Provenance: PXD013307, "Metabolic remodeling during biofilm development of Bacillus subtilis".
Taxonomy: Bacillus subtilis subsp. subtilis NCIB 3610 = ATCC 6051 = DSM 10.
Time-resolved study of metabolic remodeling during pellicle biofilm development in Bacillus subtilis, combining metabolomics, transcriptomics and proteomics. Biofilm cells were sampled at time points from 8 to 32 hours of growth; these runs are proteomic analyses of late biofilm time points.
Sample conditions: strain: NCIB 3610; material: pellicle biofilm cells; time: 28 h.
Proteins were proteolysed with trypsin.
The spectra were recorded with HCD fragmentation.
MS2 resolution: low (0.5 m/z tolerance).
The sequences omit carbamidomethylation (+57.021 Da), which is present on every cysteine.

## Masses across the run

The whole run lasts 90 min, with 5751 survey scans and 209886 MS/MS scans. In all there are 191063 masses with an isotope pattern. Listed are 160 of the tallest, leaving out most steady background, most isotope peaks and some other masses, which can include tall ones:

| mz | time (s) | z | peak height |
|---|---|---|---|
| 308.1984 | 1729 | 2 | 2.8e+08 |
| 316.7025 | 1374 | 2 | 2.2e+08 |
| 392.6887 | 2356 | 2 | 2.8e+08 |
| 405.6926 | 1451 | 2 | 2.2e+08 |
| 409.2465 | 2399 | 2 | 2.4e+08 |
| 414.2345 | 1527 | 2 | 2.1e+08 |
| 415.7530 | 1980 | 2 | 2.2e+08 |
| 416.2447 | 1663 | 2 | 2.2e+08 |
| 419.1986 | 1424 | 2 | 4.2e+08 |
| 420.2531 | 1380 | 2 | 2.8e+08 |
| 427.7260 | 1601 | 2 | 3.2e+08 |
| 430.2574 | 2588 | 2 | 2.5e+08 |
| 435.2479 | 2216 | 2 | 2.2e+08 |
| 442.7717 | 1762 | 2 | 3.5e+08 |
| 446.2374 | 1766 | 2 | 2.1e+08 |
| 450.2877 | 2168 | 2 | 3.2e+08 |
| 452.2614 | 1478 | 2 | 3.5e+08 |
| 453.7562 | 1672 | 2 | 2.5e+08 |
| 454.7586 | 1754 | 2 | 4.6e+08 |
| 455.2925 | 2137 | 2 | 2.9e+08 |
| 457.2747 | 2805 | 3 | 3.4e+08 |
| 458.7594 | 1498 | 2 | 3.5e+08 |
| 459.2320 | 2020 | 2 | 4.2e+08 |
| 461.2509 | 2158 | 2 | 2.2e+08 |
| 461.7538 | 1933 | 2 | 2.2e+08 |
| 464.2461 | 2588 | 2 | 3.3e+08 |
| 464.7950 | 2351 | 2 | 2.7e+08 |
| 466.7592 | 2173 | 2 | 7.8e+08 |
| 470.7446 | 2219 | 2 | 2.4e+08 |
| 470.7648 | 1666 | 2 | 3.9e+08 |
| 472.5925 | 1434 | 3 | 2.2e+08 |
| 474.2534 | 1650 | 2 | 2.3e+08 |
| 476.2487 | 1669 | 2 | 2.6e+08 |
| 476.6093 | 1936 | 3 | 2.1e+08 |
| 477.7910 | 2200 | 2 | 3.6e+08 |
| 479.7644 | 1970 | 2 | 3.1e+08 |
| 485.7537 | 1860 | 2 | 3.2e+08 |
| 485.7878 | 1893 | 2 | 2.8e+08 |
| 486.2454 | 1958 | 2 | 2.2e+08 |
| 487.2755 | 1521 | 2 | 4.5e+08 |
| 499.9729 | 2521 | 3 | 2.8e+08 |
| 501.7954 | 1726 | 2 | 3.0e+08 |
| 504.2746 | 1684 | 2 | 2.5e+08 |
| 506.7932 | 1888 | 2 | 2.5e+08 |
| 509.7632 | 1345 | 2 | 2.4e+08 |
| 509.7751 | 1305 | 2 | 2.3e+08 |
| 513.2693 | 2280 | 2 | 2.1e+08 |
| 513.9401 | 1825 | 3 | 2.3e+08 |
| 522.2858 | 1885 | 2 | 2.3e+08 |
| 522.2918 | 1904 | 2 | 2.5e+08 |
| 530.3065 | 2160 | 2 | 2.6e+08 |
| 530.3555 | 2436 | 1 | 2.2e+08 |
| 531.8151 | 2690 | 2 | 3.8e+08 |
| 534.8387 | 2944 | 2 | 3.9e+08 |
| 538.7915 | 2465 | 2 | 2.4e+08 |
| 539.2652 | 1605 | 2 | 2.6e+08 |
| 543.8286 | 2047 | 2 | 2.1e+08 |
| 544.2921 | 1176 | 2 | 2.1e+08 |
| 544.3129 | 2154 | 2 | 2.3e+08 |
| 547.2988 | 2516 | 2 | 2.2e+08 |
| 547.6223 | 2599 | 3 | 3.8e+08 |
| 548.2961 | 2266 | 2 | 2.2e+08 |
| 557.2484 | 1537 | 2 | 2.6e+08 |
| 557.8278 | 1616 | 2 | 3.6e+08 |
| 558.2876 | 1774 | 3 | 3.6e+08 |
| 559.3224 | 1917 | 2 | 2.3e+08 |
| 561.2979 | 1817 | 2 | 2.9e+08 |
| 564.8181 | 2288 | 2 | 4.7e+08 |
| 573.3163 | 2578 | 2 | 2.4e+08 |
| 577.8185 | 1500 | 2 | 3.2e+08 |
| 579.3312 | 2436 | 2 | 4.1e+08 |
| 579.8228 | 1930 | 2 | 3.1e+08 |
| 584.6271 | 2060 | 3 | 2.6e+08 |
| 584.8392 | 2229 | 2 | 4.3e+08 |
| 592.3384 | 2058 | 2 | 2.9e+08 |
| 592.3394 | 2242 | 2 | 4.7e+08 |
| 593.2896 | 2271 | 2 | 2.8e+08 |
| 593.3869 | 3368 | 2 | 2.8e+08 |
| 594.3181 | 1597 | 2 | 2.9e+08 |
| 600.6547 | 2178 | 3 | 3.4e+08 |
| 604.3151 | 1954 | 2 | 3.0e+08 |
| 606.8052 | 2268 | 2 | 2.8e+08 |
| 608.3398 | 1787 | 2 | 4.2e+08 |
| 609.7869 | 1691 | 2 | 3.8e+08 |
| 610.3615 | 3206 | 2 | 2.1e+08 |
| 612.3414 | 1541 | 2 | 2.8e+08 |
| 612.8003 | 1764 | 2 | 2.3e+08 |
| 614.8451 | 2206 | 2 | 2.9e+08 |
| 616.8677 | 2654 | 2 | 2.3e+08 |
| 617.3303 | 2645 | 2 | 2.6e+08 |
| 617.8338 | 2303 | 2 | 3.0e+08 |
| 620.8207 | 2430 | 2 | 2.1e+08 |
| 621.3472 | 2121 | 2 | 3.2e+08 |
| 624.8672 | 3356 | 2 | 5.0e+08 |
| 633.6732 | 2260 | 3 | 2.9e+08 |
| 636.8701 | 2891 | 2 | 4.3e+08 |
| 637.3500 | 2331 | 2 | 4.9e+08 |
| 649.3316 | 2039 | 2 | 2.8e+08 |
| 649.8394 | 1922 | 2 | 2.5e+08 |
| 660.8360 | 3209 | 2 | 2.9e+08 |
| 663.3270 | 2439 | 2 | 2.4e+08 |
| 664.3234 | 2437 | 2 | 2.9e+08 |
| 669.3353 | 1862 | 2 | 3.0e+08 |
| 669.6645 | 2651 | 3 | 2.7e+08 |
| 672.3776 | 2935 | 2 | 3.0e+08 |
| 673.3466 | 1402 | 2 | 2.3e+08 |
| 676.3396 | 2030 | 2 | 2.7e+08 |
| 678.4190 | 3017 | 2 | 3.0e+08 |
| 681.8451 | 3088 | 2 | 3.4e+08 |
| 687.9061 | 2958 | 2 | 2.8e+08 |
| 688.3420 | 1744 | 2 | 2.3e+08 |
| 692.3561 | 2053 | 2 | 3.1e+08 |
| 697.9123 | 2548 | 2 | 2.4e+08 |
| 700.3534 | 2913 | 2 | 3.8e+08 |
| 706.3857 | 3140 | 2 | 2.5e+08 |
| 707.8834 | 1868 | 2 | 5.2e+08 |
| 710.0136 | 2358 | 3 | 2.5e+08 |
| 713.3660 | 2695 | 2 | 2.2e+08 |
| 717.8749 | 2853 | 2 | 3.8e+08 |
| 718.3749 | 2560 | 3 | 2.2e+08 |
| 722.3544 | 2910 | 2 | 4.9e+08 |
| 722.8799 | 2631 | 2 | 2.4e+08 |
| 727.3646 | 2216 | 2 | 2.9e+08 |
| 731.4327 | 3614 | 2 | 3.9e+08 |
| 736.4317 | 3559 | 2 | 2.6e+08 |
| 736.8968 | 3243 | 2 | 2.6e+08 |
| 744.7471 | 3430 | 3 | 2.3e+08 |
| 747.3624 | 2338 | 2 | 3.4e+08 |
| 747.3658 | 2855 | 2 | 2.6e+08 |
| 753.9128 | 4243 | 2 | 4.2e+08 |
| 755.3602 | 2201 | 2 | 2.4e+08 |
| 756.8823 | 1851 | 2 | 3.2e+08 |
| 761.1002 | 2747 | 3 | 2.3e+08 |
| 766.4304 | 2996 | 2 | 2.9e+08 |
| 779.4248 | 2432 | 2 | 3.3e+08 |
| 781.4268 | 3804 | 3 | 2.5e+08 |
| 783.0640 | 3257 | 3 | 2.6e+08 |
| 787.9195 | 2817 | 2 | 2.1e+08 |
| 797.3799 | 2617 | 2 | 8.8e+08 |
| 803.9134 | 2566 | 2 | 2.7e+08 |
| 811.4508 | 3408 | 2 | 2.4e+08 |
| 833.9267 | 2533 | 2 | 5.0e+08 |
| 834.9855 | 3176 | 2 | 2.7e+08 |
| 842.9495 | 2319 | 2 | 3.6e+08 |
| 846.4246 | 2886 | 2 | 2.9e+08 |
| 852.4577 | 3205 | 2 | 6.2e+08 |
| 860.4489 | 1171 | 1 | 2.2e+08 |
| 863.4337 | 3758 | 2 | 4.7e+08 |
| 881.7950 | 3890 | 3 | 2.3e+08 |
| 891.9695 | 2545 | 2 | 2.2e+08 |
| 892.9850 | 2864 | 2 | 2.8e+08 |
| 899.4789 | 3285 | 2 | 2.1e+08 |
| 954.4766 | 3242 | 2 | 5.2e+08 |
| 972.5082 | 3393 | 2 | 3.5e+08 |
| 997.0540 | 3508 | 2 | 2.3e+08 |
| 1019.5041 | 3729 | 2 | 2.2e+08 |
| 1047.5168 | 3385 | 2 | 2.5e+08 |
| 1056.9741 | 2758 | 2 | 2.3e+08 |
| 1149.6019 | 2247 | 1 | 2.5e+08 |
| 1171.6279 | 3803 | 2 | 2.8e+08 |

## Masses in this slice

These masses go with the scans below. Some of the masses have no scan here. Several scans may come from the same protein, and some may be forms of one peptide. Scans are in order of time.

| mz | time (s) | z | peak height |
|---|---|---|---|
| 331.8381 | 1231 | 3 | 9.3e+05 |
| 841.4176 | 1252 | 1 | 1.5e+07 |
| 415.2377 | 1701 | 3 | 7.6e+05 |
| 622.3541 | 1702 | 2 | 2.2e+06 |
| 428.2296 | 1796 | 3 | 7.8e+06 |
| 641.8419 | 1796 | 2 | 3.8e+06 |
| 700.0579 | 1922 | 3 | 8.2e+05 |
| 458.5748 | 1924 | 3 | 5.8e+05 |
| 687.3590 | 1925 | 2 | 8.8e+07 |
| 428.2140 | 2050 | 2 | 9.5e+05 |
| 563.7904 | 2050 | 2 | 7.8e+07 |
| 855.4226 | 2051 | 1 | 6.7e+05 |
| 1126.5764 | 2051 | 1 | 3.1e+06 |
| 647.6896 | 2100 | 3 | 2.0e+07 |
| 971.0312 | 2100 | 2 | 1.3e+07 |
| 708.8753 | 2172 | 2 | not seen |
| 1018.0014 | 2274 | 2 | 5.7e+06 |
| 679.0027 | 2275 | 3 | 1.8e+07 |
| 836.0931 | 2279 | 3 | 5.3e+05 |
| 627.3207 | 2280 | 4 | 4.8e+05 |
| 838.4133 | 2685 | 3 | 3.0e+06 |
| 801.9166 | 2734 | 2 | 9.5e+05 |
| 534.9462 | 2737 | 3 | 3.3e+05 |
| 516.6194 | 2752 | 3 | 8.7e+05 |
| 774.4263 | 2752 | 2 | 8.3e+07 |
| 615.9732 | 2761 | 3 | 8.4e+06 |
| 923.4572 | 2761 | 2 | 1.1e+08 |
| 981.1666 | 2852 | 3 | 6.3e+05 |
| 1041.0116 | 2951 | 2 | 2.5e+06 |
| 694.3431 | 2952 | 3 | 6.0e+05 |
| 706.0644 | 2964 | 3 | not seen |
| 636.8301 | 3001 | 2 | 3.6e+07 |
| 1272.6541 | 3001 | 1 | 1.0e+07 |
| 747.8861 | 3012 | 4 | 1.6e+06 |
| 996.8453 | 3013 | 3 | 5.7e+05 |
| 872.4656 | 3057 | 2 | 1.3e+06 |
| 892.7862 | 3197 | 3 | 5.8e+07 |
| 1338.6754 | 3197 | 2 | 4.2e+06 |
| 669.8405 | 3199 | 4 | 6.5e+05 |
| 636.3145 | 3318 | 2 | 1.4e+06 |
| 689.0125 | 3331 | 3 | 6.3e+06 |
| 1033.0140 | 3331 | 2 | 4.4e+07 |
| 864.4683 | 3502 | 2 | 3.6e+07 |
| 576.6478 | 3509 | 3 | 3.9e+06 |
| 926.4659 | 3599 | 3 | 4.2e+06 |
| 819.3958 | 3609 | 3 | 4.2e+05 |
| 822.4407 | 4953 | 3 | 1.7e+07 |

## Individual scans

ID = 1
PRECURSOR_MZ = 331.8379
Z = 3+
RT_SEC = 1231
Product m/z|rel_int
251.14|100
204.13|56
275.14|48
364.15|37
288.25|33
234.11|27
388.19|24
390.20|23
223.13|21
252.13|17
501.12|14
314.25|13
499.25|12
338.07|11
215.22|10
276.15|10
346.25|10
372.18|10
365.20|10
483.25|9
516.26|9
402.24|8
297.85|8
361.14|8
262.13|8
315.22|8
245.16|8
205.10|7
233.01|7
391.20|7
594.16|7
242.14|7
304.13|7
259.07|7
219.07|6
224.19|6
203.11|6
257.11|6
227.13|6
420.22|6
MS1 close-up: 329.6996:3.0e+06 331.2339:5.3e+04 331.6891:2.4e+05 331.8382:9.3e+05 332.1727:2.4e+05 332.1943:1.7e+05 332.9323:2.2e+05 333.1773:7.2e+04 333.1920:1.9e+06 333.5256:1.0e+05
Fragment ions: 204.13 (y2), 223.13 (a2), 242.14 (y5-H2O++), 251.14 (b2 or y5++), 257.11 (y3-H2O), 275.14 (y3), 346.25 (b3-H2O), 364.15 (b3), 365.20 (b3 iso1), 372.18 (y7++ or y4-H2O), 390.20 (y4), 391.20 (y4 iso1), 501.12 (y5)
Possible peptides: {"LHLEE[-18.0106]DAGK": "moderate", "LHLEED[-18.0106]AGK": "very weak", "LHLE[-18.0106]EDAGK": "very weak"}

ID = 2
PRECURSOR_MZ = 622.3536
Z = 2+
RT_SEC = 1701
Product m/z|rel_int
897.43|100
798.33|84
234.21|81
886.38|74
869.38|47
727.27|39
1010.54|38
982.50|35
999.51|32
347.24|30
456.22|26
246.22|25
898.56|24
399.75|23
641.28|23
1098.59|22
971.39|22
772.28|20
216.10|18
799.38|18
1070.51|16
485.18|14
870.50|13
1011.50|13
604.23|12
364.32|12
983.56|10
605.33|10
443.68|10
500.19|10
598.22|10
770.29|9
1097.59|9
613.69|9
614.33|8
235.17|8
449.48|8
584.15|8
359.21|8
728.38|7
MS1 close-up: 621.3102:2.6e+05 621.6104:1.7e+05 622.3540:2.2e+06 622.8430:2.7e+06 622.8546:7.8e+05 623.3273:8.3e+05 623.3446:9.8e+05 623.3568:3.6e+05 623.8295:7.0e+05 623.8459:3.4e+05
Fragment ions: 216.10 (y2-H2O), 234.21 (y2), 347.24 (y3), 364.32 (b6++), 399.75 (b7++), 449.48 (b8++), 485.18 (b4), 500.19 (y5-NH3), 598.22 (b5), 614.33 (parent-NH3++), 727.27 (b6), 728.38 (b6 iso1), 798.33 (b7), 799.38 (b7 iso1), 897.43 (b8), 898.56 (b8 iso1), 1010.54 (b9), 1011.50 (b9 iso1), 1070.51 (y10-NH3), 1097.59 (b10)
Possible peptides: {"RQAELEAVISK": "very strong"}

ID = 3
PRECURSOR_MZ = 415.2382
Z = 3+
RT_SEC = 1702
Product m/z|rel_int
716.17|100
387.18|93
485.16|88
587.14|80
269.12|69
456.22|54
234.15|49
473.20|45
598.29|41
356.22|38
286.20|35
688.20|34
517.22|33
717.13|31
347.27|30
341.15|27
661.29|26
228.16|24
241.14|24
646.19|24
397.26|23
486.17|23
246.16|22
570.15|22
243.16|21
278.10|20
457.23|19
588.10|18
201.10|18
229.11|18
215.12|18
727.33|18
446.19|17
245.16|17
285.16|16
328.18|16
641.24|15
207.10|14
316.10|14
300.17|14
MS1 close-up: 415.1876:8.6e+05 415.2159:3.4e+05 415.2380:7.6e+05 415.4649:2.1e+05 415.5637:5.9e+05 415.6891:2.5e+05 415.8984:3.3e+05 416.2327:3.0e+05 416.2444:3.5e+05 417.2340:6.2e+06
Same neutral mass as scan 2, in a different charge state and at about the same time. The peaks in common include that scan's b4, b5, b6, y2 and y3.
Fragment ions: 234.15 (y2), 243.16 (b4++), 285.16 (b2), 328.18 (a3), 347.27 (y3), 356.22 (b3), 446.19 (y4), 485.16 (b4), 486.17 (b4 iso1), 517.22 (y5), 598.29 (b5), 646.19 (y6), 727.33 (b6)
Possible peptides: {"RQAELEAVISK": "very strong"}

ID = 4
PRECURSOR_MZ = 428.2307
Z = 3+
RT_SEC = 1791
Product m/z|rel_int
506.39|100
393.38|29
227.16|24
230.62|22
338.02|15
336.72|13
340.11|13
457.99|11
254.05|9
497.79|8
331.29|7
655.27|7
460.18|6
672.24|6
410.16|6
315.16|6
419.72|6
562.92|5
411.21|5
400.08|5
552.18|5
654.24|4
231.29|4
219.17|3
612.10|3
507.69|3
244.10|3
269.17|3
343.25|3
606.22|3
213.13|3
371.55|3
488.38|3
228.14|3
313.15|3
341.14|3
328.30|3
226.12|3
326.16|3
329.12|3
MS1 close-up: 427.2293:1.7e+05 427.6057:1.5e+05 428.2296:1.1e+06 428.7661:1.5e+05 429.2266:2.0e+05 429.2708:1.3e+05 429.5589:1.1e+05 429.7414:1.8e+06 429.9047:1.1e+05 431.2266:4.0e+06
Fragment ions: 230.62 (y3++), 244.10 (a3), 254.05 (b3-H2O), 331.29 (y2), 336.72 (y5++), 338.02 (y8+++), 393.38 (y6++), 457.99 (y7++), 460.18 (y3), 506.39 (y8++), 562.92 (y9++), 606.22 (y10++), 672.24 (y5)
Possible peptides: {"ASIPELPDERR": "very strong"}

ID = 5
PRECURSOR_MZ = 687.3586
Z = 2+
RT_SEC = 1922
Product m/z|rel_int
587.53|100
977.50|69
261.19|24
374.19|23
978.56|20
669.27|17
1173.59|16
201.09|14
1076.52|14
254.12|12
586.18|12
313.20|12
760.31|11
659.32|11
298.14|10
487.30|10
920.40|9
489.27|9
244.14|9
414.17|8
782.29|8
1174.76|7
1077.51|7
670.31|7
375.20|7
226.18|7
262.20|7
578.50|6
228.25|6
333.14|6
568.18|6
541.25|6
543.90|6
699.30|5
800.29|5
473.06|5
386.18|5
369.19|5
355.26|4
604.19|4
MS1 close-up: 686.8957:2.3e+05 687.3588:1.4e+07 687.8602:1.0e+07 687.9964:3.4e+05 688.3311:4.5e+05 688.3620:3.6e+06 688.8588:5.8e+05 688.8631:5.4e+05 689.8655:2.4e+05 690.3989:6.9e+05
Fragment ions: 201.09 (b2), 244.14 (y2-NH3), 261.19 (y2), 298.14 (b3), 369.19 (a4), 374.19 (y3), 375.20 (y3 iso1), 487.30 (y4), 489.27 (y9++), 586.18 (a6), 587.53 (y11++), 659.32 (y6), 760.31 (y7), 920.40 (y8), 977.50 (y9), 978.56 (y9 iso1), 1076.52 (y10), 1077.51 (y10 iso1), 1173.59 (y11), 1174.76 (y11 iso1)
Possible peptides: {"AEPVGCTATILNK": "very strong"}

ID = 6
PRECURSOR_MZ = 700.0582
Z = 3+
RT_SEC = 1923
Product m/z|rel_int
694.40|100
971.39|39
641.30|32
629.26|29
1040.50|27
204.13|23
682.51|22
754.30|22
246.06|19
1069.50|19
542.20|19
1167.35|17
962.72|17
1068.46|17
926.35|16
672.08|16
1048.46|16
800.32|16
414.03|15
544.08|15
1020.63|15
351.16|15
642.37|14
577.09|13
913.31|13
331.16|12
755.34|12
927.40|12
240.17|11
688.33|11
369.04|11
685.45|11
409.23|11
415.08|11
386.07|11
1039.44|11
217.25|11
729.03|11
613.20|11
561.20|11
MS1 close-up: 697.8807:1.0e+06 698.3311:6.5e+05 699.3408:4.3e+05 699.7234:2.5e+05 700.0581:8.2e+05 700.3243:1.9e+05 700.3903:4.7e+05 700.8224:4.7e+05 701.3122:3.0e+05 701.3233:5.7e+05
Fragment ions: 331.16 (y2), 386.07 (a3), 409.23 (y6++), 414.03 (b3), 542.20 (b4), 561.20 (y4), 613.20 (a5), 641.30 (b5 or b12++), 729.03 (y13++), 754.30 (b6), 755.34 (b6 iso1), 800.32 (y6-NH3), 971.39 (y17++), 1068.46 (b10), 1069.50 (y9-NH3)
Possible peptides: {"RQEQVLLSGGVIQQETRR as its M+1 isotope": "very strong"}

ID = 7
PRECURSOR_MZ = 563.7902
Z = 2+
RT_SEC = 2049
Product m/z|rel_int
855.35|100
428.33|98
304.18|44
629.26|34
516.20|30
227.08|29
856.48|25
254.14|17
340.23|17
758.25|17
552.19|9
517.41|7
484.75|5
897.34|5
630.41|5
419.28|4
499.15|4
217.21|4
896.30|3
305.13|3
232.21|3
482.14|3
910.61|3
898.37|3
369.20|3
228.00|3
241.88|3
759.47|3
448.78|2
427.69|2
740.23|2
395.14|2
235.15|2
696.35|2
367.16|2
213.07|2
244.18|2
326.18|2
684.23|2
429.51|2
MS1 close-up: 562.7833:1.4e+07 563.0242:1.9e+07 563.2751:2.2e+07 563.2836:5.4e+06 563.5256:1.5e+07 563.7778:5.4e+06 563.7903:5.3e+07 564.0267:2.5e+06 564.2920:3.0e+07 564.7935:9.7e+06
Compared with scan 4, the neutral mass is about 156.10 Da lighter. Shifted by that mass, divided by the ion's charge: scan 4's y3 to 304.18 (y2 here), y5 to 516.20 (y4 here), y8++ to 428.33 (y7++ here), y9++ to 484.75 (y8++ here).
Fragment ions: 254.14 (b3-H2O), 304.18 (y2), 369.20 (b4), 428.33 (y7++), 484.75 (y8++), 499.15 (y4-NH3), 516.20 (y4), 629.26 (y5), 630.41 (y5 iso1), 740.23 (y6-H2O), 758.25 (y6), 855.35 (y7), 856.48 (y7 iso1)
Possible peptides: {"ASIPELPDER": "very strong"}

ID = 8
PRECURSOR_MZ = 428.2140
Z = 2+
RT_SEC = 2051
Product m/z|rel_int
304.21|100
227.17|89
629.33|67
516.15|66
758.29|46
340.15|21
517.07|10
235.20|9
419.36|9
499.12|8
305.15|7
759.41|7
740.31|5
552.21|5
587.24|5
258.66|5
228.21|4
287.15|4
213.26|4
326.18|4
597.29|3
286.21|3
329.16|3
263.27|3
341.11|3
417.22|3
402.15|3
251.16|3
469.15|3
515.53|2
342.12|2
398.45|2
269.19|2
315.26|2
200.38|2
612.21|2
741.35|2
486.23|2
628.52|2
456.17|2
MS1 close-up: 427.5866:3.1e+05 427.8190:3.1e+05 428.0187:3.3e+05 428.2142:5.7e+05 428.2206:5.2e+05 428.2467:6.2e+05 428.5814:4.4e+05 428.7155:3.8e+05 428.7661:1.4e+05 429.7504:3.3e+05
Against scan 7, the neutral mass is about 271.15 Da lighter. The two peak together, so the shorter may have broken off the longer in the ion source. Recurring here: that scan's y2, y4, y5 and y6.
Fragment ions: 227.17 (b2), 258.66 (y4++), 286.21 (y2-H2O), 287.15 (y2-NH3), 304.21 (y2), 315.26 (y5++), 340.15 (b3), 402.15 (y3-NH3), 499.12 (y4-NH3), 516.15 (y4), 517.07 (y4 iso1), 552.21 (b5), 612.21 (y5-NH3), 629.33 (y5), 740.31 (y6-H2O), 758.29 (y6), 759.41 (y6 iso1)
Possible peptides: {"PELPDER": "very strong"}

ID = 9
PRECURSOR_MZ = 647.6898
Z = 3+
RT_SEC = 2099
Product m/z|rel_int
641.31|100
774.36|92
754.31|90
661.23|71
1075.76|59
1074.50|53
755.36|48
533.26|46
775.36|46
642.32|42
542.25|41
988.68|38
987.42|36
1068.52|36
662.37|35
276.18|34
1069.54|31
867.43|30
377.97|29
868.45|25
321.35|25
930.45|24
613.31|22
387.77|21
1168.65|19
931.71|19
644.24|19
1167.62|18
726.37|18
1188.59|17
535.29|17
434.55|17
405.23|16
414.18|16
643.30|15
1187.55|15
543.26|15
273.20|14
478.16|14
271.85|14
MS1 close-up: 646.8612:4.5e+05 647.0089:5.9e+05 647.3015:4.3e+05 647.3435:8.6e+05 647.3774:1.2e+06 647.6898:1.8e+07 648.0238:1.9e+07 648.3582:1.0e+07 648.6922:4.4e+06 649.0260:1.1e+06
Fragment ions: 271.85 (b4++), 276.18 (y2), 321.35 (b5++), 377.97 (b6++), 387.77 (y6++), 405.23 (y3), 414.18 (b3), 434.55 (b7++), 478.16 (b8++), 533.26 (y4), 535.29 (b10++), 542.25 (b4), 543.26 (b4 iso1), 613.31 (a5), 641.31 (b5), 642.32 (b5 iso1), 644.24 (y5-NH3), 661.23 (y5), 662.37 (y5 iso1), 726.37 (a6), 754.31 (b6), 755.36 (b6 iso1), 774.36 (y6), 775.36 (y6 iso1), 867.43 (b7), 930.45 (y8), 987.42 (y9), 1068.52 (b10), 1069.54 (b10 iso1), 1074.50 (y10), 1167.62 (b11), 1187.55 (y11)
Possible peptides: {"RQEQVLLSGGVIQQETR": "very strong"}

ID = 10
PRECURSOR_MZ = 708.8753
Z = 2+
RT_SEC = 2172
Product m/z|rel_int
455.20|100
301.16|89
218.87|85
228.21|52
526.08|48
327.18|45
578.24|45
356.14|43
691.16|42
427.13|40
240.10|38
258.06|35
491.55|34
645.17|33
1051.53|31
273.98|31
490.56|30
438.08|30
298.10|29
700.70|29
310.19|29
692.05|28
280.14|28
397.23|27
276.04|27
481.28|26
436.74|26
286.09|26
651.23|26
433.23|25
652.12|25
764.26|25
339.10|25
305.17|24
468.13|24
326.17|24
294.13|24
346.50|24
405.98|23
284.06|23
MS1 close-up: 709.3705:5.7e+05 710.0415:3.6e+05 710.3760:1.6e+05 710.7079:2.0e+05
Fragment ions: 218.87 (y2), 240.10 (b2-NH3), 326.17 (b6++), 339.10 (b3-NH3), 356.14 (b3), 433.23 (b8++), 438.08 (b4-NH3), 455.20 (b4), 651.23 (b6), 764.26 (b7), 1051.53 (b10)
Possible peptides: {"KQVVPVLTDAM[+15.9949]AE": "very strong"}

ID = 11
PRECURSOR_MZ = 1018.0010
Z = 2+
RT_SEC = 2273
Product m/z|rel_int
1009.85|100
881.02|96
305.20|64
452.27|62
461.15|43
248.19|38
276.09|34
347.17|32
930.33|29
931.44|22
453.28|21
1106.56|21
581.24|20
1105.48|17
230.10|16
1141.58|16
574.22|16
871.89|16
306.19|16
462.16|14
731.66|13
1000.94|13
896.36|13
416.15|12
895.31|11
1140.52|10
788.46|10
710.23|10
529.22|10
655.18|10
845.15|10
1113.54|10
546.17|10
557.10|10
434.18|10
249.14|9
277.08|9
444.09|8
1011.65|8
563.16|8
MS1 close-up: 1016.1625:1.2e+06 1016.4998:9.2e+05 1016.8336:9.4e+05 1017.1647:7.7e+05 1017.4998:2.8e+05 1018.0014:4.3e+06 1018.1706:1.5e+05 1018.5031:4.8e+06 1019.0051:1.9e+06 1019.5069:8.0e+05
Fragment ions: 230.10 (y2-H2O), 248.19 (y2), 276.09 (b2), 305.20 (y3), 347.17 (b3), 434.18 (y4-H2O), 444.09 (b4-NH3), 452.27 (y4), 453.28 (y4 iso1), 461.15 (b4), 462.16 (b4 iso1), 546.17 (a5), 574.22 (b5), 581.24 (y5), 710.23 (y6), 731.66 (y13++), 845.15 (y15++), 895.31 (y8), 930.33 (b8), 931.44 (b8 iso1), 1009.85 (parent-NH3++), 1105.48 (y10), 1140.52 (b10)
Possible peptides: {"CDANISLRPIGQEEFGTK": "very strong"}

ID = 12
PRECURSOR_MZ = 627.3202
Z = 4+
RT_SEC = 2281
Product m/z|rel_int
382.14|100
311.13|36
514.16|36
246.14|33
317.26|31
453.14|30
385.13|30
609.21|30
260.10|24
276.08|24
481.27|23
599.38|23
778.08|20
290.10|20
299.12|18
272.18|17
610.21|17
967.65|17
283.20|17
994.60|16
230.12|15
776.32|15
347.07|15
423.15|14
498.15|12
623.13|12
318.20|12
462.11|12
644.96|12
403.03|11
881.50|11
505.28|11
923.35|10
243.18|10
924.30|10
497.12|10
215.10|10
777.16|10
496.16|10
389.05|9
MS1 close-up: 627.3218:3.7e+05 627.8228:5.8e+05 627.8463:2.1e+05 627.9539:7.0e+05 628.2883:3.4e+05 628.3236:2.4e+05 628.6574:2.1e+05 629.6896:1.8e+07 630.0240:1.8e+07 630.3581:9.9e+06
Compared with scan 11, this peptide measures about 471.26 Da heavier. The peaks in common include scan 11's b2 and b3. Shifted by that mass: scan 11's y3 to 776.32 (y7 here).
Fragment ions: 243.18 (y2-NH3), 246.14 (y4++), 260.10 (y2), 276.08 (b2), 347.07 (b3), 389.05 (y3), 514.16 (b9++), 599.38 (b11++), 623.13 (parent-H2O++++), 776.32 (y7), 777.16 (y7 iso1), 923.35 (y8 or y16++)
Possible peptides: {"CDANISLRPIGQEEFGTKTELK": "strong"}

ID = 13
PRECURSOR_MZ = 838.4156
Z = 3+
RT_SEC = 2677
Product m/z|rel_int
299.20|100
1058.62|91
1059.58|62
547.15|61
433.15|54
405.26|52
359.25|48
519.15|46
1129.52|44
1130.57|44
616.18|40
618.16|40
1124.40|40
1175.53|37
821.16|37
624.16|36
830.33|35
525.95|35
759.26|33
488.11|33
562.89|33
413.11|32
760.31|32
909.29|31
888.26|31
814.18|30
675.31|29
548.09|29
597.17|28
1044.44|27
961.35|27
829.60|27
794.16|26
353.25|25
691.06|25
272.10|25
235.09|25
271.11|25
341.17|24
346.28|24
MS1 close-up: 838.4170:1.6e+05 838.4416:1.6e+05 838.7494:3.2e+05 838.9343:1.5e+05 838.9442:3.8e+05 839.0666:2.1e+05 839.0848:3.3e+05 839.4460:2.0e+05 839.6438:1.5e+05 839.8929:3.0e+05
Fragment ions: 271.11 (a3), 272.10 (y2), 299.20 (b3), 341.17 (y3-H2O), 359.25 (y3), 488.11 (y4), 562.89 (y8++), 616.18 (y5), 794.16 (y12++), 814.18 (y6), 961.35 (y7), 1058.62 (y17++), 1124.40 (y8)
Possible peptides: {"LGQVNGETQYALDYFK[+70.0419]QESPR": "moderate"}

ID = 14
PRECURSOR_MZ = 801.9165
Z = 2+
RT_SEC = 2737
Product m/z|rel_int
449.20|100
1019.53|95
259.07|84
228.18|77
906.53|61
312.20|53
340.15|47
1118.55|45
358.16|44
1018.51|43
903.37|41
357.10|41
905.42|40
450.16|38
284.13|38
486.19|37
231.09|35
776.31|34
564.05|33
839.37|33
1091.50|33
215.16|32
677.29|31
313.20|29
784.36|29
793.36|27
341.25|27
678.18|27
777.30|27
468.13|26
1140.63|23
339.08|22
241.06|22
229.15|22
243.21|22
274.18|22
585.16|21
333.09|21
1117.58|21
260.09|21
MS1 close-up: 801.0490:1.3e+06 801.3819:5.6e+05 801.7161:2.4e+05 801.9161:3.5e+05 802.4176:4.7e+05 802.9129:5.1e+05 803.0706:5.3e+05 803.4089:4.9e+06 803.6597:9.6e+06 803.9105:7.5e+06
Fragment ions: 231.09 (a2), 241.06 (b2-H2O), 259.07 (b2), 312.20 (y2), 340.15 (b3-H2O), 358.16 (b3), 449.20 (y3), 450.16 (y3 iso1), 468.13 (b4-H2O), 486.19 (b4), 585.16 (b5), 677.29 (y5), 776.31 (y6), 905.42 (y7), 1018.51 (y8), 1117.58 (y9)
Possible peptides: {"EEVQVLEVIDHHR": "very strong"}

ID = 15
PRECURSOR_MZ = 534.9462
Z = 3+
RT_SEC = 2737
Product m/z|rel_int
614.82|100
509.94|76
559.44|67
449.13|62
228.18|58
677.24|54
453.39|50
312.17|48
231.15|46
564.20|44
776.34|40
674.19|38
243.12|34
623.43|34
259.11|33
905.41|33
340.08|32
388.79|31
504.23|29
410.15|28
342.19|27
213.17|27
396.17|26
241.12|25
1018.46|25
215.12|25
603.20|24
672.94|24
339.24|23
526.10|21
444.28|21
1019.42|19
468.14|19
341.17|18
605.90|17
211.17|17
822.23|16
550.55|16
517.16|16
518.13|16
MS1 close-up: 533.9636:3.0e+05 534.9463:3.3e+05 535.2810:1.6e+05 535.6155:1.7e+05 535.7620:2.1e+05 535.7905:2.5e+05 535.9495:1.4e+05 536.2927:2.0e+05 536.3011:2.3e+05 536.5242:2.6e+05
The same neutral mass as scan 14, in a different charge state and at about the same time. Recurring here: that scan's b2, y2, y3, y5, y6, y7 and y8.
Fragment ions: 231.15 (a2), 259.11 (b2), 312.17 (y2), 339.24 (y5++), 340.08 (b3-H2O or y8+++), 388.79 (y6++), 444.28 (y7-H2O++), 449.13 (y3), 453.39 (y7++), 468.14 (b4-H2O), 509.94 (y8++), 559.44 (y9++), 564.20 (y4), 623.43 (y10++), 672.94 (y11++), 677.24 (y5), 776.34 (y6), 905.41 (y7), 1018.46 (y8), 1019.42 (y8 iso1)
Possible peptides: {"EEVQVLEVIDHHR": "very strong"}

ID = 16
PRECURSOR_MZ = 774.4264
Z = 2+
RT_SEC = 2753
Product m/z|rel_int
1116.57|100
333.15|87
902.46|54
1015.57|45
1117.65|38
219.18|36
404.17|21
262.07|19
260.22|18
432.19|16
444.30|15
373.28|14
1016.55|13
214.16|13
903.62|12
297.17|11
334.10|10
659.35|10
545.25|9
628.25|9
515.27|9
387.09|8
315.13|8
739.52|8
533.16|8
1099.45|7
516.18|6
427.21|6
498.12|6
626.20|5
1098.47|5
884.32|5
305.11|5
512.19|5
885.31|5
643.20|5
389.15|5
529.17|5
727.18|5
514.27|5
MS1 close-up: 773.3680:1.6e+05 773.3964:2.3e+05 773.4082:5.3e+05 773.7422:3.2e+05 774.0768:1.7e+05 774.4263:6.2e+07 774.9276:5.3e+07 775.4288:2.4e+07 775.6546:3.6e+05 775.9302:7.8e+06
Fragment ions: 219.18 (b2), 260.22 (y2), 305.11 (a3), 315.13 (b3-H2O), 333.15 (b3), 373.28 (y3), 387.09 (y7++), 404.17 (a4), 427.21 (y4-NH3), 432.19 (b4), 444.30 (y4), 515.27 (b5-H2O), 533.16 (b5), 545.25 (y5), 628.25 (b6-H2O), 659.35 (y6), 884.32 (y8-H2O), 902.46 (y8), 903.62 (y8 iso1), 1015.57 (y9), 1016.55 (y9 iso1), 1098.47 (y10-H2O), 1116.57 (y10), 1117.65 (y10 iso1)
Possible peptides: {"AFNVTLENNTALLK": "very strong"}

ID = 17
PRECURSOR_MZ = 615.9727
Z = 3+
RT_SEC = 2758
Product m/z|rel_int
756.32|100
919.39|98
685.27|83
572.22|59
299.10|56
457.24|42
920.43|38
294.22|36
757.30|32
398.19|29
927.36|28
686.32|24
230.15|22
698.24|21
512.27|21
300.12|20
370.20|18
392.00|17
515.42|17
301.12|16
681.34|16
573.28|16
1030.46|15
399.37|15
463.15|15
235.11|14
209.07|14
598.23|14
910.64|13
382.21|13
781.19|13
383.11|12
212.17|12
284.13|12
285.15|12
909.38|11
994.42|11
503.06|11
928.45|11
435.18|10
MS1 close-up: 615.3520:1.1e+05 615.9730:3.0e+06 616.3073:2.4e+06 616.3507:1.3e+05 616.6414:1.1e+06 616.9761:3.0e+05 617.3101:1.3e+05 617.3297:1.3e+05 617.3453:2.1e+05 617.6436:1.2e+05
Fragment ions: 294.22 (y2), 299.10 (b3), 370.20 (a4), 398.19 (b4), 457.24 (y3), 512.27 (b5), 572.22 (y4), 573.28 (y4 iso1), 681.34 (b7-NH3), 685.27 (y5), 686.32 (y5 iso1), 698.24 (b7), 756.32 (y6), 757.30 (y6 iso1), 909.38 (b9-H2O), 919.39 (y7), 920.43 (y7 iso1), 927.36 (b9), 928.45 (b9 iso1), 1030.46 (y8-NH3)
Possible peptides: {"LGQVNGETQYALDYFK": "very strong"}

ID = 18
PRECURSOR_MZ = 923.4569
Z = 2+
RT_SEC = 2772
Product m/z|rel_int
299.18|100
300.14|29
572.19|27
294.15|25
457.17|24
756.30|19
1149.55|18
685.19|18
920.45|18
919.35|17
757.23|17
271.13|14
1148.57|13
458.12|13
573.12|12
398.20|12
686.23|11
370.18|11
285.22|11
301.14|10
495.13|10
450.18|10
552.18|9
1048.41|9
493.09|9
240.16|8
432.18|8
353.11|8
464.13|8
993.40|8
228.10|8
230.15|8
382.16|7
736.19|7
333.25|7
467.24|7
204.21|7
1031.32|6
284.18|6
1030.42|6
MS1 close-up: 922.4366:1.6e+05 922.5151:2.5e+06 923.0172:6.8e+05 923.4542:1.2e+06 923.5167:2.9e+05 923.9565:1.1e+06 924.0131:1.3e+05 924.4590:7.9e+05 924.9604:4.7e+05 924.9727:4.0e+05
Same neutral mass as scan 17, at another charge and at about the same time. Shared peaks include that scan's b3, b4, y2, y3, y4, y5, y6 and y7.
Fragment ions: 271.13 (a3), 294.15 (y2), 299.18 (b3), 370.18 (a4), 398.20 (b4), 457.17 (y3), 495.13 (b5-NH3), 552.18 (b6-NH3), 572.19 (y4), 573.12 (y4 iso1), 685.19 (y5), 756.30 (y6), 919.35 (y7), 1030.42 (y8-NH3), 1148.57 (y9)
Possible peptides: {"LGQVNGETQYALDYFK": "very strong"}

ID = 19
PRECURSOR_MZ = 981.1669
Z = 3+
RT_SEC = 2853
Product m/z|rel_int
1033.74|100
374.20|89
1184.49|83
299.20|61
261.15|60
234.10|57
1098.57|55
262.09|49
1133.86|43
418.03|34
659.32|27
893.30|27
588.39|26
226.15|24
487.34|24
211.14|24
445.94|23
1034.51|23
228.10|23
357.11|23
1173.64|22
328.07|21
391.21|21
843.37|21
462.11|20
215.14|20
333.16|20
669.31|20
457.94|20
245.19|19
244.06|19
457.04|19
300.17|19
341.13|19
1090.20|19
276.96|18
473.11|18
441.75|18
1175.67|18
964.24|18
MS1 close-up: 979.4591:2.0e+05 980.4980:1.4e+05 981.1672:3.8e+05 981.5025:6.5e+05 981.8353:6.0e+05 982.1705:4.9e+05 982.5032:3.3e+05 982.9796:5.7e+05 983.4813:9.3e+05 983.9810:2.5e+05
Compared with scan 5, the neutral mass is about 1567.78 Da heavier. Recurring here: that scan's y2, y3, y4 and y11.
Fragment ions: 244.06 (y2-NH3 or y4++), 261.15 (y2), 299.20 (b3), 374.20 (y3), 487.34 (y4), 588.39 (y5), 659.32 (y6 or b6-NH3), 1033.74 (y18++), 1133.86 (y20++), 1173.64 (y11), 1184.49 (y21++)
Possible peptides: {"IANFETAEPLYYRAEPVGCTATILNK": "strong"}

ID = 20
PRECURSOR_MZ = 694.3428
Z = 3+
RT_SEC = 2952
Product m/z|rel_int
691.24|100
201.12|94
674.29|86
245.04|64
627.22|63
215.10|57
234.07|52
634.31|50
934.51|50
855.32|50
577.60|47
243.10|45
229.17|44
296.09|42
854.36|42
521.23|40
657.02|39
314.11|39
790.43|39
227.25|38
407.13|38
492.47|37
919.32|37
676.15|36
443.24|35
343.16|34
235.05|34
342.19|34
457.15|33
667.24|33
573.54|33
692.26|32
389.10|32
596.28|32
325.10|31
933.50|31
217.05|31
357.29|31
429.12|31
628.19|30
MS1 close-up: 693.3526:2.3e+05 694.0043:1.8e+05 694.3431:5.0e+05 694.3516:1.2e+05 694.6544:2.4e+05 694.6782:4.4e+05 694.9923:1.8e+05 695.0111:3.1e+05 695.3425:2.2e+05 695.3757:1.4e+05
Fragment ions: 215.10 (a2), 243.10 (b2), 314.11 (b3), 407.13 (y3), 443.24 (b4), 521.23 (y4), 627.22 (b6), 628.19 (b6 iso1), 634.31 (y5), 691.24 (y6), 692.26 (y6 iso1), 854.36 (y7)
Possible peptides: {"ELAEIAGVDAEEYGLNM[+15.9949]LK": "very strong"}

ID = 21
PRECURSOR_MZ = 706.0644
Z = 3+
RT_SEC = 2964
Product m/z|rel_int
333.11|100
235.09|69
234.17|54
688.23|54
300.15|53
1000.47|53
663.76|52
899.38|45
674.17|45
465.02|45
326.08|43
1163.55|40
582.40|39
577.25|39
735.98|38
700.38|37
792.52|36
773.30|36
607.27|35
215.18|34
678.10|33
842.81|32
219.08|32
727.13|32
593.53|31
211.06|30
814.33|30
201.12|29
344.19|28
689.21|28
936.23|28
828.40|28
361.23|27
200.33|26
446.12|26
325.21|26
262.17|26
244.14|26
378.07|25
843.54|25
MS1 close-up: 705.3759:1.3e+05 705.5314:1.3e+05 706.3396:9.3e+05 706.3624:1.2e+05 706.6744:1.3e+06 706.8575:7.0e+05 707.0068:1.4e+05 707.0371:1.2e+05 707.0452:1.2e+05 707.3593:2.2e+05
Fragment ions: no ion series assigned
Possible peptides: none found

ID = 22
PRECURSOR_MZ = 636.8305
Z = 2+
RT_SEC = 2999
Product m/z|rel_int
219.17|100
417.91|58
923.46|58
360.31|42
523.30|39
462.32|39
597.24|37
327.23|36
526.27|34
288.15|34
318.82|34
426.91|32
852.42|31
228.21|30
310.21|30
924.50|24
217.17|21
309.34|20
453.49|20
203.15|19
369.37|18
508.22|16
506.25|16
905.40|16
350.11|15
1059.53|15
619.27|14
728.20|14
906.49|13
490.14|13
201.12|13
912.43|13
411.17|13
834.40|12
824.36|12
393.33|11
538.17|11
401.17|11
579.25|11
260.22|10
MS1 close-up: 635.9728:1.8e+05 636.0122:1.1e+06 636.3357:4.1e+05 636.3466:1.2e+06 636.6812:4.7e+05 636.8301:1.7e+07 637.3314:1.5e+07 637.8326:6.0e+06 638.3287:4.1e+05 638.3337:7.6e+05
Fragment ions: 201.12 (y2-H2O), 219.17 (y2), 228.21 (b2), 310.21 (b3-NH3), 327.23 (b3), 350.11 (y3), 506.25 (b5-NH3), 523.30 (b5), 619.27 (b6-NH3 or y6-H2O), 834.40 (b8-H2O), 852.42 (b8), 905.40 (b9-H2O), 923.46 (b9), 924.50 (b9 iso1)
Possible peptides: {"QVVPVLTDAMAE": "very strong"}

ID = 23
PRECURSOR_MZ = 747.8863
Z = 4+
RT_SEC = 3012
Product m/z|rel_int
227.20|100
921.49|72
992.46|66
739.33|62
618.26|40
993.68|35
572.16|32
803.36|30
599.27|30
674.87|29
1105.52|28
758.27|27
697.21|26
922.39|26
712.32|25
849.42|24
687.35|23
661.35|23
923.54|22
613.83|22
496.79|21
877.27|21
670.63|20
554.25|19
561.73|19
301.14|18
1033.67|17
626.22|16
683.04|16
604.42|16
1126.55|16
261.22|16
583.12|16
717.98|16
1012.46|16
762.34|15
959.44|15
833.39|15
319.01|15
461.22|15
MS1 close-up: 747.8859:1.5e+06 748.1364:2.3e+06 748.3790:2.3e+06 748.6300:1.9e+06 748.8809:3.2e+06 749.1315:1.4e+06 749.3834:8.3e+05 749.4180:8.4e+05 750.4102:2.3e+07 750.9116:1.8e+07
Fragment ions: 227.20 (b2), 261.22 (y2), 461.22 (y7++), 496.79 (y8++), 554.25 (y4-H2O), 572.16 (y4), 687.35 (y5), 712.32 (y12++), 717.98 (b13-H2O++), 758.27 (y6), 877.27 (y15++), 921.49 (y7), 922.39 (y7 iso1), 959.44 (y25+++), 992.46 (y8), 1033.67 (y18++), 1105.52 (y9)
Possible peptides: {"ILIFGHQNPDTDTICSAIAYADLK[+70.0419]NK": "strong"}

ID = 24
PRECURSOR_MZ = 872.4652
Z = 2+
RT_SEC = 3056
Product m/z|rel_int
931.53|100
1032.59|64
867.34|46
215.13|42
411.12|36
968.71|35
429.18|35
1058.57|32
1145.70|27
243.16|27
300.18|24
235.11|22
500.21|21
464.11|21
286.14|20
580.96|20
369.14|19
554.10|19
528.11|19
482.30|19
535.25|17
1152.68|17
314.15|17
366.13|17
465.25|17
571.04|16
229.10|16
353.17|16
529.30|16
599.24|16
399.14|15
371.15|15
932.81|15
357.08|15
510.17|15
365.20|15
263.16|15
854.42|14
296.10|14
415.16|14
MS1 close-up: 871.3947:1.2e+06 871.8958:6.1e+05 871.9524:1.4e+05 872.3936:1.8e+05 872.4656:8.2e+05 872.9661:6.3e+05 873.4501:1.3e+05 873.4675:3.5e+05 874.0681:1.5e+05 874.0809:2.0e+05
Fragment ions: 215.13 (a2), 243.16 (b2), 286.14 (a3), 296.10 (b3-H2O), 314.15 (b3), 411.12 (b4-H2O), 429.18 (b4), 464.11 (y4), 500.21 (a5), 510.17 (b5-H2O), 528.11 (b5), 535.25 (y5), 599.24 (b6), 931.53 (y9), 1032.59 (y10), 1145.70 (y11)
Possible peptides: {"ELADVALTPEGLAGM[+15.9949]IK": "very strong"}

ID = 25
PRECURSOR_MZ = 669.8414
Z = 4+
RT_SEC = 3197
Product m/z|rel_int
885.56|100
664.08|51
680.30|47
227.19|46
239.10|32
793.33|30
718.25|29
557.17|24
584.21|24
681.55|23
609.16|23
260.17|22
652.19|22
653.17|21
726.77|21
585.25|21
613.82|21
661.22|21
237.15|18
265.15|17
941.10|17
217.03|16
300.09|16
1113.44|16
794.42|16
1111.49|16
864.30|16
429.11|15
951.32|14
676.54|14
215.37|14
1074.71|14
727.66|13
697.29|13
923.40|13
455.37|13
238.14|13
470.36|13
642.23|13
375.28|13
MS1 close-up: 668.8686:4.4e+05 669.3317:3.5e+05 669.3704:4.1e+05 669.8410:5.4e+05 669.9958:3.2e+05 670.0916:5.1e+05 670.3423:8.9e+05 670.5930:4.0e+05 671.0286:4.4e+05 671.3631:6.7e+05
Compared with scan 23, the neutral mass is about 312.18 Da lighter. The peaks in common include that scan's b2. Moved by the same mass: scan 23's y4 to 260.17 (y2 here), y5 to 375.28 (y3 here), y7 to 609.16 (y5 here), y8 to 680.30 (y6 here), y9 to 793.33 (y7 here).
Fragment ions: 227.19 (b2), 260.17 (y2), 375.28 (y3), 429.11 (y4-NH3), 609.16 (y5), 676.54 (b12++), 680.30 (y6), 681.55 (b6), 726.77 (b13++), 793.33 (y7), 794.42 (y7 iso1), 864.30 (y8), 923.40 (b8), 951.32 (y9), 1111.49 (y10)
Possible peptides: {"ILIFGHQNPDTDTICSAIAYADLK": "very strong"}

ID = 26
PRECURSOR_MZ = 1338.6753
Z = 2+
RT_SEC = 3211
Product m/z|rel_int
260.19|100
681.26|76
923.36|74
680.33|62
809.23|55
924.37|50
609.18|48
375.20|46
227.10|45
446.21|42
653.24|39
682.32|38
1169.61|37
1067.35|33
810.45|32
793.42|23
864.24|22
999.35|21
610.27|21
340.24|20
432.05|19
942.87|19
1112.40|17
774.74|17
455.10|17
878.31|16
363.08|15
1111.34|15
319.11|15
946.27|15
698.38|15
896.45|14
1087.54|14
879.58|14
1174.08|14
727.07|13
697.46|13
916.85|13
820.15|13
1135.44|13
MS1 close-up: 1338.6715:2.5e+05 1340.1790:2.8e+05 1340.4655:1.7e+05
Same neutral mass as scan 25, at another charge and at about the same time. Shared peaks include scan 25's b8, b13++, y2, y3, y5, y6, y7 and y10.
Fragment ions: 227.10 (b2), 260.19 (y2), 340.24 (b3), 375.20 (y3), 446.21 (y4), 609.18 (y5), 610.27 (y5 iso1), 680.33 (y6), 681.26 (b6), 682.32 (b6 iso1), 727.07 (b13++), 793.42 (y7), 923.36 (b8), 924.37 (b8 iso1), 1067.35 (y19++), 1111.34 (y10), 1135.44 (b10)
Possible peptides: {"ILIFGHQNPDTDTICSAIAYADLK": "very strong"}

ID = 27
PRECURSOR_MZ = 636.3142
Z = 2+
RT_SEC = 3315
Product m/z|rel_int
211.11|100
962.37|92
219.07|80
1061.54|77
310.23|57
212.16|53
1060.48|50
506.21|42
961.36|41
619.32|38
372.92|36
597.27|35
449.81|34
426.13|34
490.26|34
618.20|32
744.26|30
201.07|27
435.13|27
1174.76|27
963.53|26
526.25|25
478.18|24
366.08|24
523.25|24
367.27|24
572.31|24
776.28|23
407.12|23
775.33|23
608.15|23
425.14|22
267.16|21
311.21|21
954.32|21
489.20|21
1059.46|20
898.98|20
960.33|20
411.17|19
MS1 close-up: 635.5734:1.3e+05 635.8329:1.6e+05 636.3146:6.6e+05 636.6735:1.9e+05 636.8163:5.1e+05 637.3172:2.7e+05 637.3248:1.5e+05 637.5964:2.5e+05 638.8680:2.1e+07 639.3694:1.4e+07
Relative to scan 10, the neutral mass is about 145.12 Da lighter. Recurring here: that scan's y2. Shifted by that mass: scan 10's b3 to 211.11 (b2 here), b4 to 310.23 (b3 here), b6 to 506.21 (b5 here), b7 to 619.32 (b6 here).
Fragment ions: 201.07 (y2-H2O), 211.11 (b2), 219.07 (y2), 310.23 (b3), 366.08 (y3), 407.12 (b4), 478.18 (a5), 489.20 (b5-NH3), 506.21 (b5), 619.32 (b6), 962.37 (y9), 963.53 (y9 iso1), 1061.54 (y10)
Possible peptides: {"[-17.0265]-QVVPVLTDAM[+15.9949]AE": "very strong"}

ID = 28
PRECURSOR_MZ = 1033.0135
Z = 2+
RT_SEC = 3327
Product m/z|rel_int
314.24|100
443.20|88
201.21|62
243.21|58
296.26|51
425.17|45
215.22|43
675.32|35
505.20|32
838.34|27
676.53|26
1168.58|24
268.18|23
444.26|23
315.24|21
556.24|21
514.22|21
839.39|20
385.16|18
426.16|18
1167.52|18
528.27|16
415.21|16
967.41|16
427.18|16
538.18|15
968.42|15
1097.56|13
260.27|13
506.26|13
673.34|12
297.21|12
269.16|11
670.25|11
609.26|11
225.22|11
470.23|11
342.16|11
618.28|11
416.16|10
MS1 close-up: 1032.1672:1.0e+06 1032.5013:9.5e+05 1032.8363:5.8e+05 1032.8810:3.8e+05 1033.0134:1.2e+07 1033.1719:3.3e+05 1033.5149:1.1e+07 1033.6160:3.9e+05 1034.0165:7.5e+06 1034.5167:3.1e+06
Relative to scan 20, the neutral mass is about 15.99 Da lighter. Shared peaks include scan 20's b2, b3 and b4. Moved by the same mass: that scan's y4 to 505.20, y5 to 618.28, y6 to 675.32, y7 to 838.34.
Fragment ions: 215.22 (a2), 225.22 (b2-H2O), 243.21 (b2), 260.27 (y2), 314.24 (b3), 415.21 (a4), 425.17 (b4-H2O), 426.16 (b4-H2O iso1), 443.20 (b4), 444.26 (b4 iso1), 505.20 (y4), 506.26 (y4 iso1), 528.27 (a5), 538.18 (b5-H2O), 556.24 (b5), 609.26 (b6-H2O), 618.28 (y5), 675.32 (y6), 838.34 (y7), 967.41 (y8), 1167.52 (y10)
Possible peptides: {"ELAEIAGVDAEEYGLNMLK": "very strong"}

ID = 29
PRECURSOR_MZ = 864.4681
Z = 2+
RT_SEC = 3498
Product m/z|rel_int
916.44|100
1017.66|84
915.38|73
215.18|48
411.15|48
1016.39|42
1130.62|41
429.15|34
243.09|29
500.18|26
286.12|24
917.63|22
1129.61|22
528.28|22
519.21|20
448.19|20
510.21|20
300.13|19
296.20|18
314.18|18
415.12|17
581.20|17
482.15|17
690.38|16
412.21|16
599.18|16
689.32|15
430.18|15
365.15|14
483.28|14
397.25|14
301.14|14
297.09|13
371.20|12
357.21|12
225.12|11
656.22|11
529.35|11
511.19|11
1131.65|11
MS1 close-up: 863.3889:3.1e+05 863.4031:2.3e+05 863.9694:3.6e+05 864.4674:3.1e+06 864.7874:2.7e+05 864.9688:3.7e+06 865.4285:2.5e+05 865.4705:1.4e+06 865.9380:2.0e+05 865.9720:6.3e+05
Against scan 24, this peptide measures about 15.99 Da lighter. Recurring here: scan 24's b2, b3, b4, b5 and b6. Shifted by that mass: that scan's y4 to 448.19, y5 to 519.21, y9 to 915.38, y10 to 1016.39, y11 to 1129.61.
Fragment ions: 215.18 (a2), 225.12 (b2-H2O), 243.09 (b2), 286.12 (a3), 296.20 (b3-H2O), 314.18 (b3), 411.15 (b4-H2O), 412.21 (b4-H2O iso1), 429.15 (b4), 448.19 (y4), 500.18 (a5), 510.21 (b5-H2O), 519.21 (y5), 528.28 (b5), 581.20 (b6-H2O), 599.18 (b6), 689.32 (y7), 915.38 (y9), 1016.39 (y10), 1129.61 (y11)
Possible peptides: {"ELADVALTPEGLAGMIK": "very strong"}

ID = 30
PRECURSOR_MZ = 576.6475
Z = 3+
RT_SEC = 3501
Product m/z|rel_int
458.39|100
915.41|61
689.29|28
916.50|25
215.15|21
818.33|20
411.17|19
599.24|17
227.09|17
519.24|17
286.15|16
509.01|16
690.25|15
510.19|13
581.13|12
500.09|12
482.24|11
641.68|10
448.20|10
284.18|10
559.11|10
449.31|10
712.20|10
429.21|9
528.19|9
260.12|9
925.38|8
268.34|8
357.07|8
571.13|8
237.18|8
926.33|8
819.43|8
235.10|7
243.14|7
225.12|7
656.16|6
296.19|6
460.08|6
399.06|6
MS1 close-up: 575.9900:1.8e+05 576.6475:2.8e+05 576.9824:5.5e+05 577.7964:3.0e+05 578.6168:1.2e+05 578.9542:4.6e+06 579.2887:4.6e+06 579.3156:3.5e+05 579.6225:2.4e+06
Same neutral mass as scan 29, at another charge and at about the same time. Recurring here: scan 29's b4, b5, b6, y4, y5, y7 and y9.
Fragment ions: 215.15 (a2 or b4++), 260.12 (y2), 286.15 (a3), 296.19 (b3-H2O), 411.17 (b4-H2O), 429.21 (b4), 448.20 (y4), 458.39 (y9++), 509.01 (y10++), 519.24 (y5), 528.19 (b5), 581.13 (b6-H2O), 599.24 (b6), 689.29 (y7), 690.25 (y7 iso1), 712.20 (b7), 818.33 (y8), 819.43 (y8 iso1), 915.41 (y9), 916.50 (y9 iso1)
Possible peptides: {"ELADVALTPEGLAGMIK": "very strong"}

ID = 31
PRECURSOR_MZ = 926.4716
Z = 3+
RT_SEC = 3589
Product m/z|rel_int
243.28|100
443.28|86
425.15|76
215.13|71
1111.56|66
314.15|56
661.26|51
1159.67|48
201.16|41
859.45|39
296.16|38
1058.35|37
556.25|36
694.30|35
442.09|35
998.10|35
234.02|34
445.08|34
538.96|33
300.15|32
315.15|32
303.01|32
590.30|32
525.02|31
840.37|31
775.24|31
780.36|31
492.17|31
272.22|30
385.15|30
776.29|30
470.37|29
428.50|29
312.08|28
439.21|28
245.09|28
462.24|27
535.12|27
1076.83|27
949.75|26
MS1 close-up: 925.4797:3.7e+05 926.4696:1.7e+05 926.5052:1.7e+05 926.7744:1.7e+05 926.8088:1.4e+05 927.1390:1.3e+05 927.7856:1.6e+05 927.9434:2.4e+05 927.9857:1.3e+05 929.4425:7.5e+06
Compared with scan 28, the neutral mass is about 712.38 Da heavier. Recurring here: scan 28's b2, b3, b4 and b5.
Fragment ions: 215.13 (a2), 234.02 (y2), 243.28 (b2), 314.15 (b3), 425.15 (b4-H2O), 443.28 (b4), 462.24 (y4), 556.25 (b5), 590.30 (y6), 661.26 (y7), 694.30 (y13++), 840.37 (y15++), 859.45 (y8), 998.10 (y18++), 1111.56 (y21++)
Possible peptides: {"ELAEIAGVDAEEYGLNMLK[+70.0419]AGADLSK": "moderate"}

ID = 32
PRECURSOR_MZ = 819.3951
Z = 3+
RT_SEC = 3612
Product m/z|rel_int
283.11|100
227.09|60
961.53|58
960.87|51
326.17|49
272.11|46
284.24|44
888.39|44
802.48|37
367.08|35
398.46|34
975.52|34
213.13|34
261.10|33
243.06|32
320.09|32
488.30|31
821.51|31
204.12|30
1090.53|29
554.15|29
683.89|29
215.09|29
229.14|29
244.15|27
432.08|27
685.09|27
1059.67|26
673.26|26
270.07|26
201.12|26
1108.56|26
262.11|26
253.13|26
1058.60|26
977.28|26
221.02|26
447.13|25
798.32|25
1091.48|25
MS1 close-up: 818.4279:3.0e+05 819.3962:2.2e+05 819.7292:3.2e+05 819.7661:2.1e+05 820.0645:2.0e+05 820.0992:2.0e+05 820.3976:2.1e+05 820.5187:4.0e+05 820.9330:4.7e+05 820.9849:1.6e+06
Fragment ions: 283.11 (a2), 432.08 (y3 or y6++), 798.32 (y12++ or b13++), 960.87 (y15++), 961.53 (b8), 977.28 (y7), 1090.53 (y8 or b9)
Possible peptides: {"YFPEPDLVELYIDDEWKER": "strong"}

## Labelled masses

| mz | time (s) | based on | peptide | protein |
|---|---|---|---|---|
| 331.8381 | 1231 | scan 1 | LHLEE[-18.0106]DAGK (site uncertain) | gatB |
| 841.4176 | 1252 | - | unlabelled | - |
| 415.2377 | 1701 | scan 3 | RQAELEAVISK | ppaC |
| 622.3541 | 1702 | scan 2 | RQAELEAVISK | ppaC |
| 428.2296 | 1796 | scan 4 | ASIPELPDERR | gatB |
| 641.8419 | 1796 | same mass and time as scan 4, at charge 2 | ASIPELPDERR | gatB |
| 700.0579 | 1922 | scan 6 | RQEQVLLSGGVIQQETRR as its M+1 isotope | a variant or close relative of gatB |
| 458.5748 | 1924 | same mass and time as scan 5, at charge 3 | AEPVGCTATILNK | ppaC |
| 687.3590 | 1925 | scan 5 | AEPVGCTATILNK | ppaC |
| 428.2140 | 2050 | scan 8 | PELPDER | gatB (or a close relative) |
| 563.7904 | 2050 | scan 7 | ASIPELPDER | gatB |
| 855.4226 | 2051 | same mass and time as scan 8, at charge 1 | PELPDER | gatB (or a close relative) |
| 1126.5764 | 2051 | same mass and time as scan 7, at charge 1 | ASIPELPDER | gatB |
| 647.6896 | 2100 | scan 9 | RQEQVLLSGGVIQQETR | a variant or close relative of gatB |
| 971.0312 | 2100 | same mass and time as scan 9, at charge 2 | RQEQVLLSGGVIQQETR | a variant or close relative of gatB |
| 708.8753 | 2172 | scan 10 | KQVVPVLTDAM[+15.9949]AE | ppaC |
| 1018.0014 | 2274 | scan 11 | CDANISLRPIGQEEFGTK | gatB |
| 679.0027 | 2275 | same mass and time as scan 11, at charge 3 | CDANISLRPIGQEEFGTK | gatB |
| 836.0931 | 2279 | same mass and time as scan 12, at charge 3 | CDANISLRPIGQEEFGTKTELK | gatB |
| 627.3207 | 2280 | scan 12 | CDANISLRPIGQEEFGTKTELK | gatB |
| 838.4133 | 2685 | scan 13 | LGQVNGETQYALDYFK[+70.0419]QESPR (uncertain) | ppaC, if the peptide is right |
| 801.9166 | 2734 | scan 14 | EEVQVLEVIDHHR | ppaC |
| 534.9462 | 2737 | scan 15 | EEVQVLEVIDHHR | ppaC |
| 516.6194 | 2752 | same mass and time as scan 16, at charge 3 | AFNVTLENNTALLK | ppaC |
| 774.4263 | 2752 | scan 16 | AFNVTLENNTALLK | ppaC |
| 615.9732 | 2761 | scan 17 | LGQVNGETQYALDYFK | ppaC |
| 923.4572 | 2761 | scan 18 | LGQVNGETQYALDYFK | ppaC |
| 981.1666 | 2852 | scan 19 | IANFETAEPLYYRAEPVGCTATILNK | ppaC |
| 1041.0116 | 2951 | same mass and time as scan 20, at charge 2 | ELAEIAGVDAEEYGLNM[+15.9949]LK | ppaC |
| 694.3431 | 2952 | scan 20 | ELAEIAGVDAEEYGLNM[+15.9949]LK | ppaC |
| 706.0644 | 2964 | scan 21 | unlabelled | - |
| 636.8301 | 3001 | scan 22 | QVVPVLTDAMAE | ppaC |
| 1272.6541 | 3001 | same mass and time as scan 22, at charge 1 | QVVPVLTDAMAE | ppaC |
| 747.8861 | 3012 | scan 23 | ILIFGHQNPDTDTICSAIAYADLK[+70.0419]NK | ppaC |
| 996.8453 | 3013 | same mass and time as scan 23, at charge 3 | ILIFGHQNPDTDTICSAIAYADLK[+70.0419]NK | ppaC |
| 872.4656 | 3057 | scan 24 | ELADVALTPEGLAGM[+15.9949]IK | gatB |
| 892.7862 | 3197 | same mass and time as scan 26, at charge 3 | ILIFGHQNPDTDTICSAIAYADLK | ppaC |
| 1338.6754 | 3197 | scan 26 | ILIFGHQNPDTDTICSAIAYADLK | ppaC |
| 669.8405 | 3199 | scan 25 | ILIFGHQNPDTDTICSAIAYADLK | ppaC |
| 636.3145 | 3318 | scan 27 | [-17.0265]-QVVPVLTDAM[+15.9949]AE | ppaC |
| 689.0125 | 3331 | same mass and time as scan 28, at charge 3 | ELAEIAGVDAEEYGLNMLK | ppaC |
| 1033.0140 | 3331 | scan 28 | ELAEIAGVDAEEYGLNMLK | ppaC |
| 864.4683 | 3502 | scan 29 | ELADVALTPEGLAGMIK | gatB |
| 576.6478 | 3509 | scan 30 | ELADVALTPEGLAGMIK | gatB |
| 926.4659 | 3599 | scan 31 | ELAEIAGVDAEEYGLNMLK[+70.0419]AGADLSK (uncertain) | ppaC, if the peptide is right |
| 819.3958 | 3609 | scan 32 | YFPEPDLVELYIDDEWKER | gatB |
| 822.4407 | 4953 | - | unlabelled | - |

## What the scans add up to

- Scans 1, 4, 6, 7, 8, 9, 11, 12, 24, 29, 30 and 32: 10 peptides of Aspartyl/glutamyl-tRNA(Asn/Gln) amidotransferase subunit B (gatB, O30509) or of its close relatives.
- Scans 2, 3, 5, 10, 14, 15, 16, 17, 18, 19, 20, 22, 23, 25, 26, 27 and 28: 11 peptides of Manganese-dependent inorganic pyrophosphatase (ppaC, P37487). These scans cover residues 4-29, 39-54, 87-125, 168-186, 230-240, 277-290 and 297-309 of its 309 residues. Scans 13 and 31 may belong here too.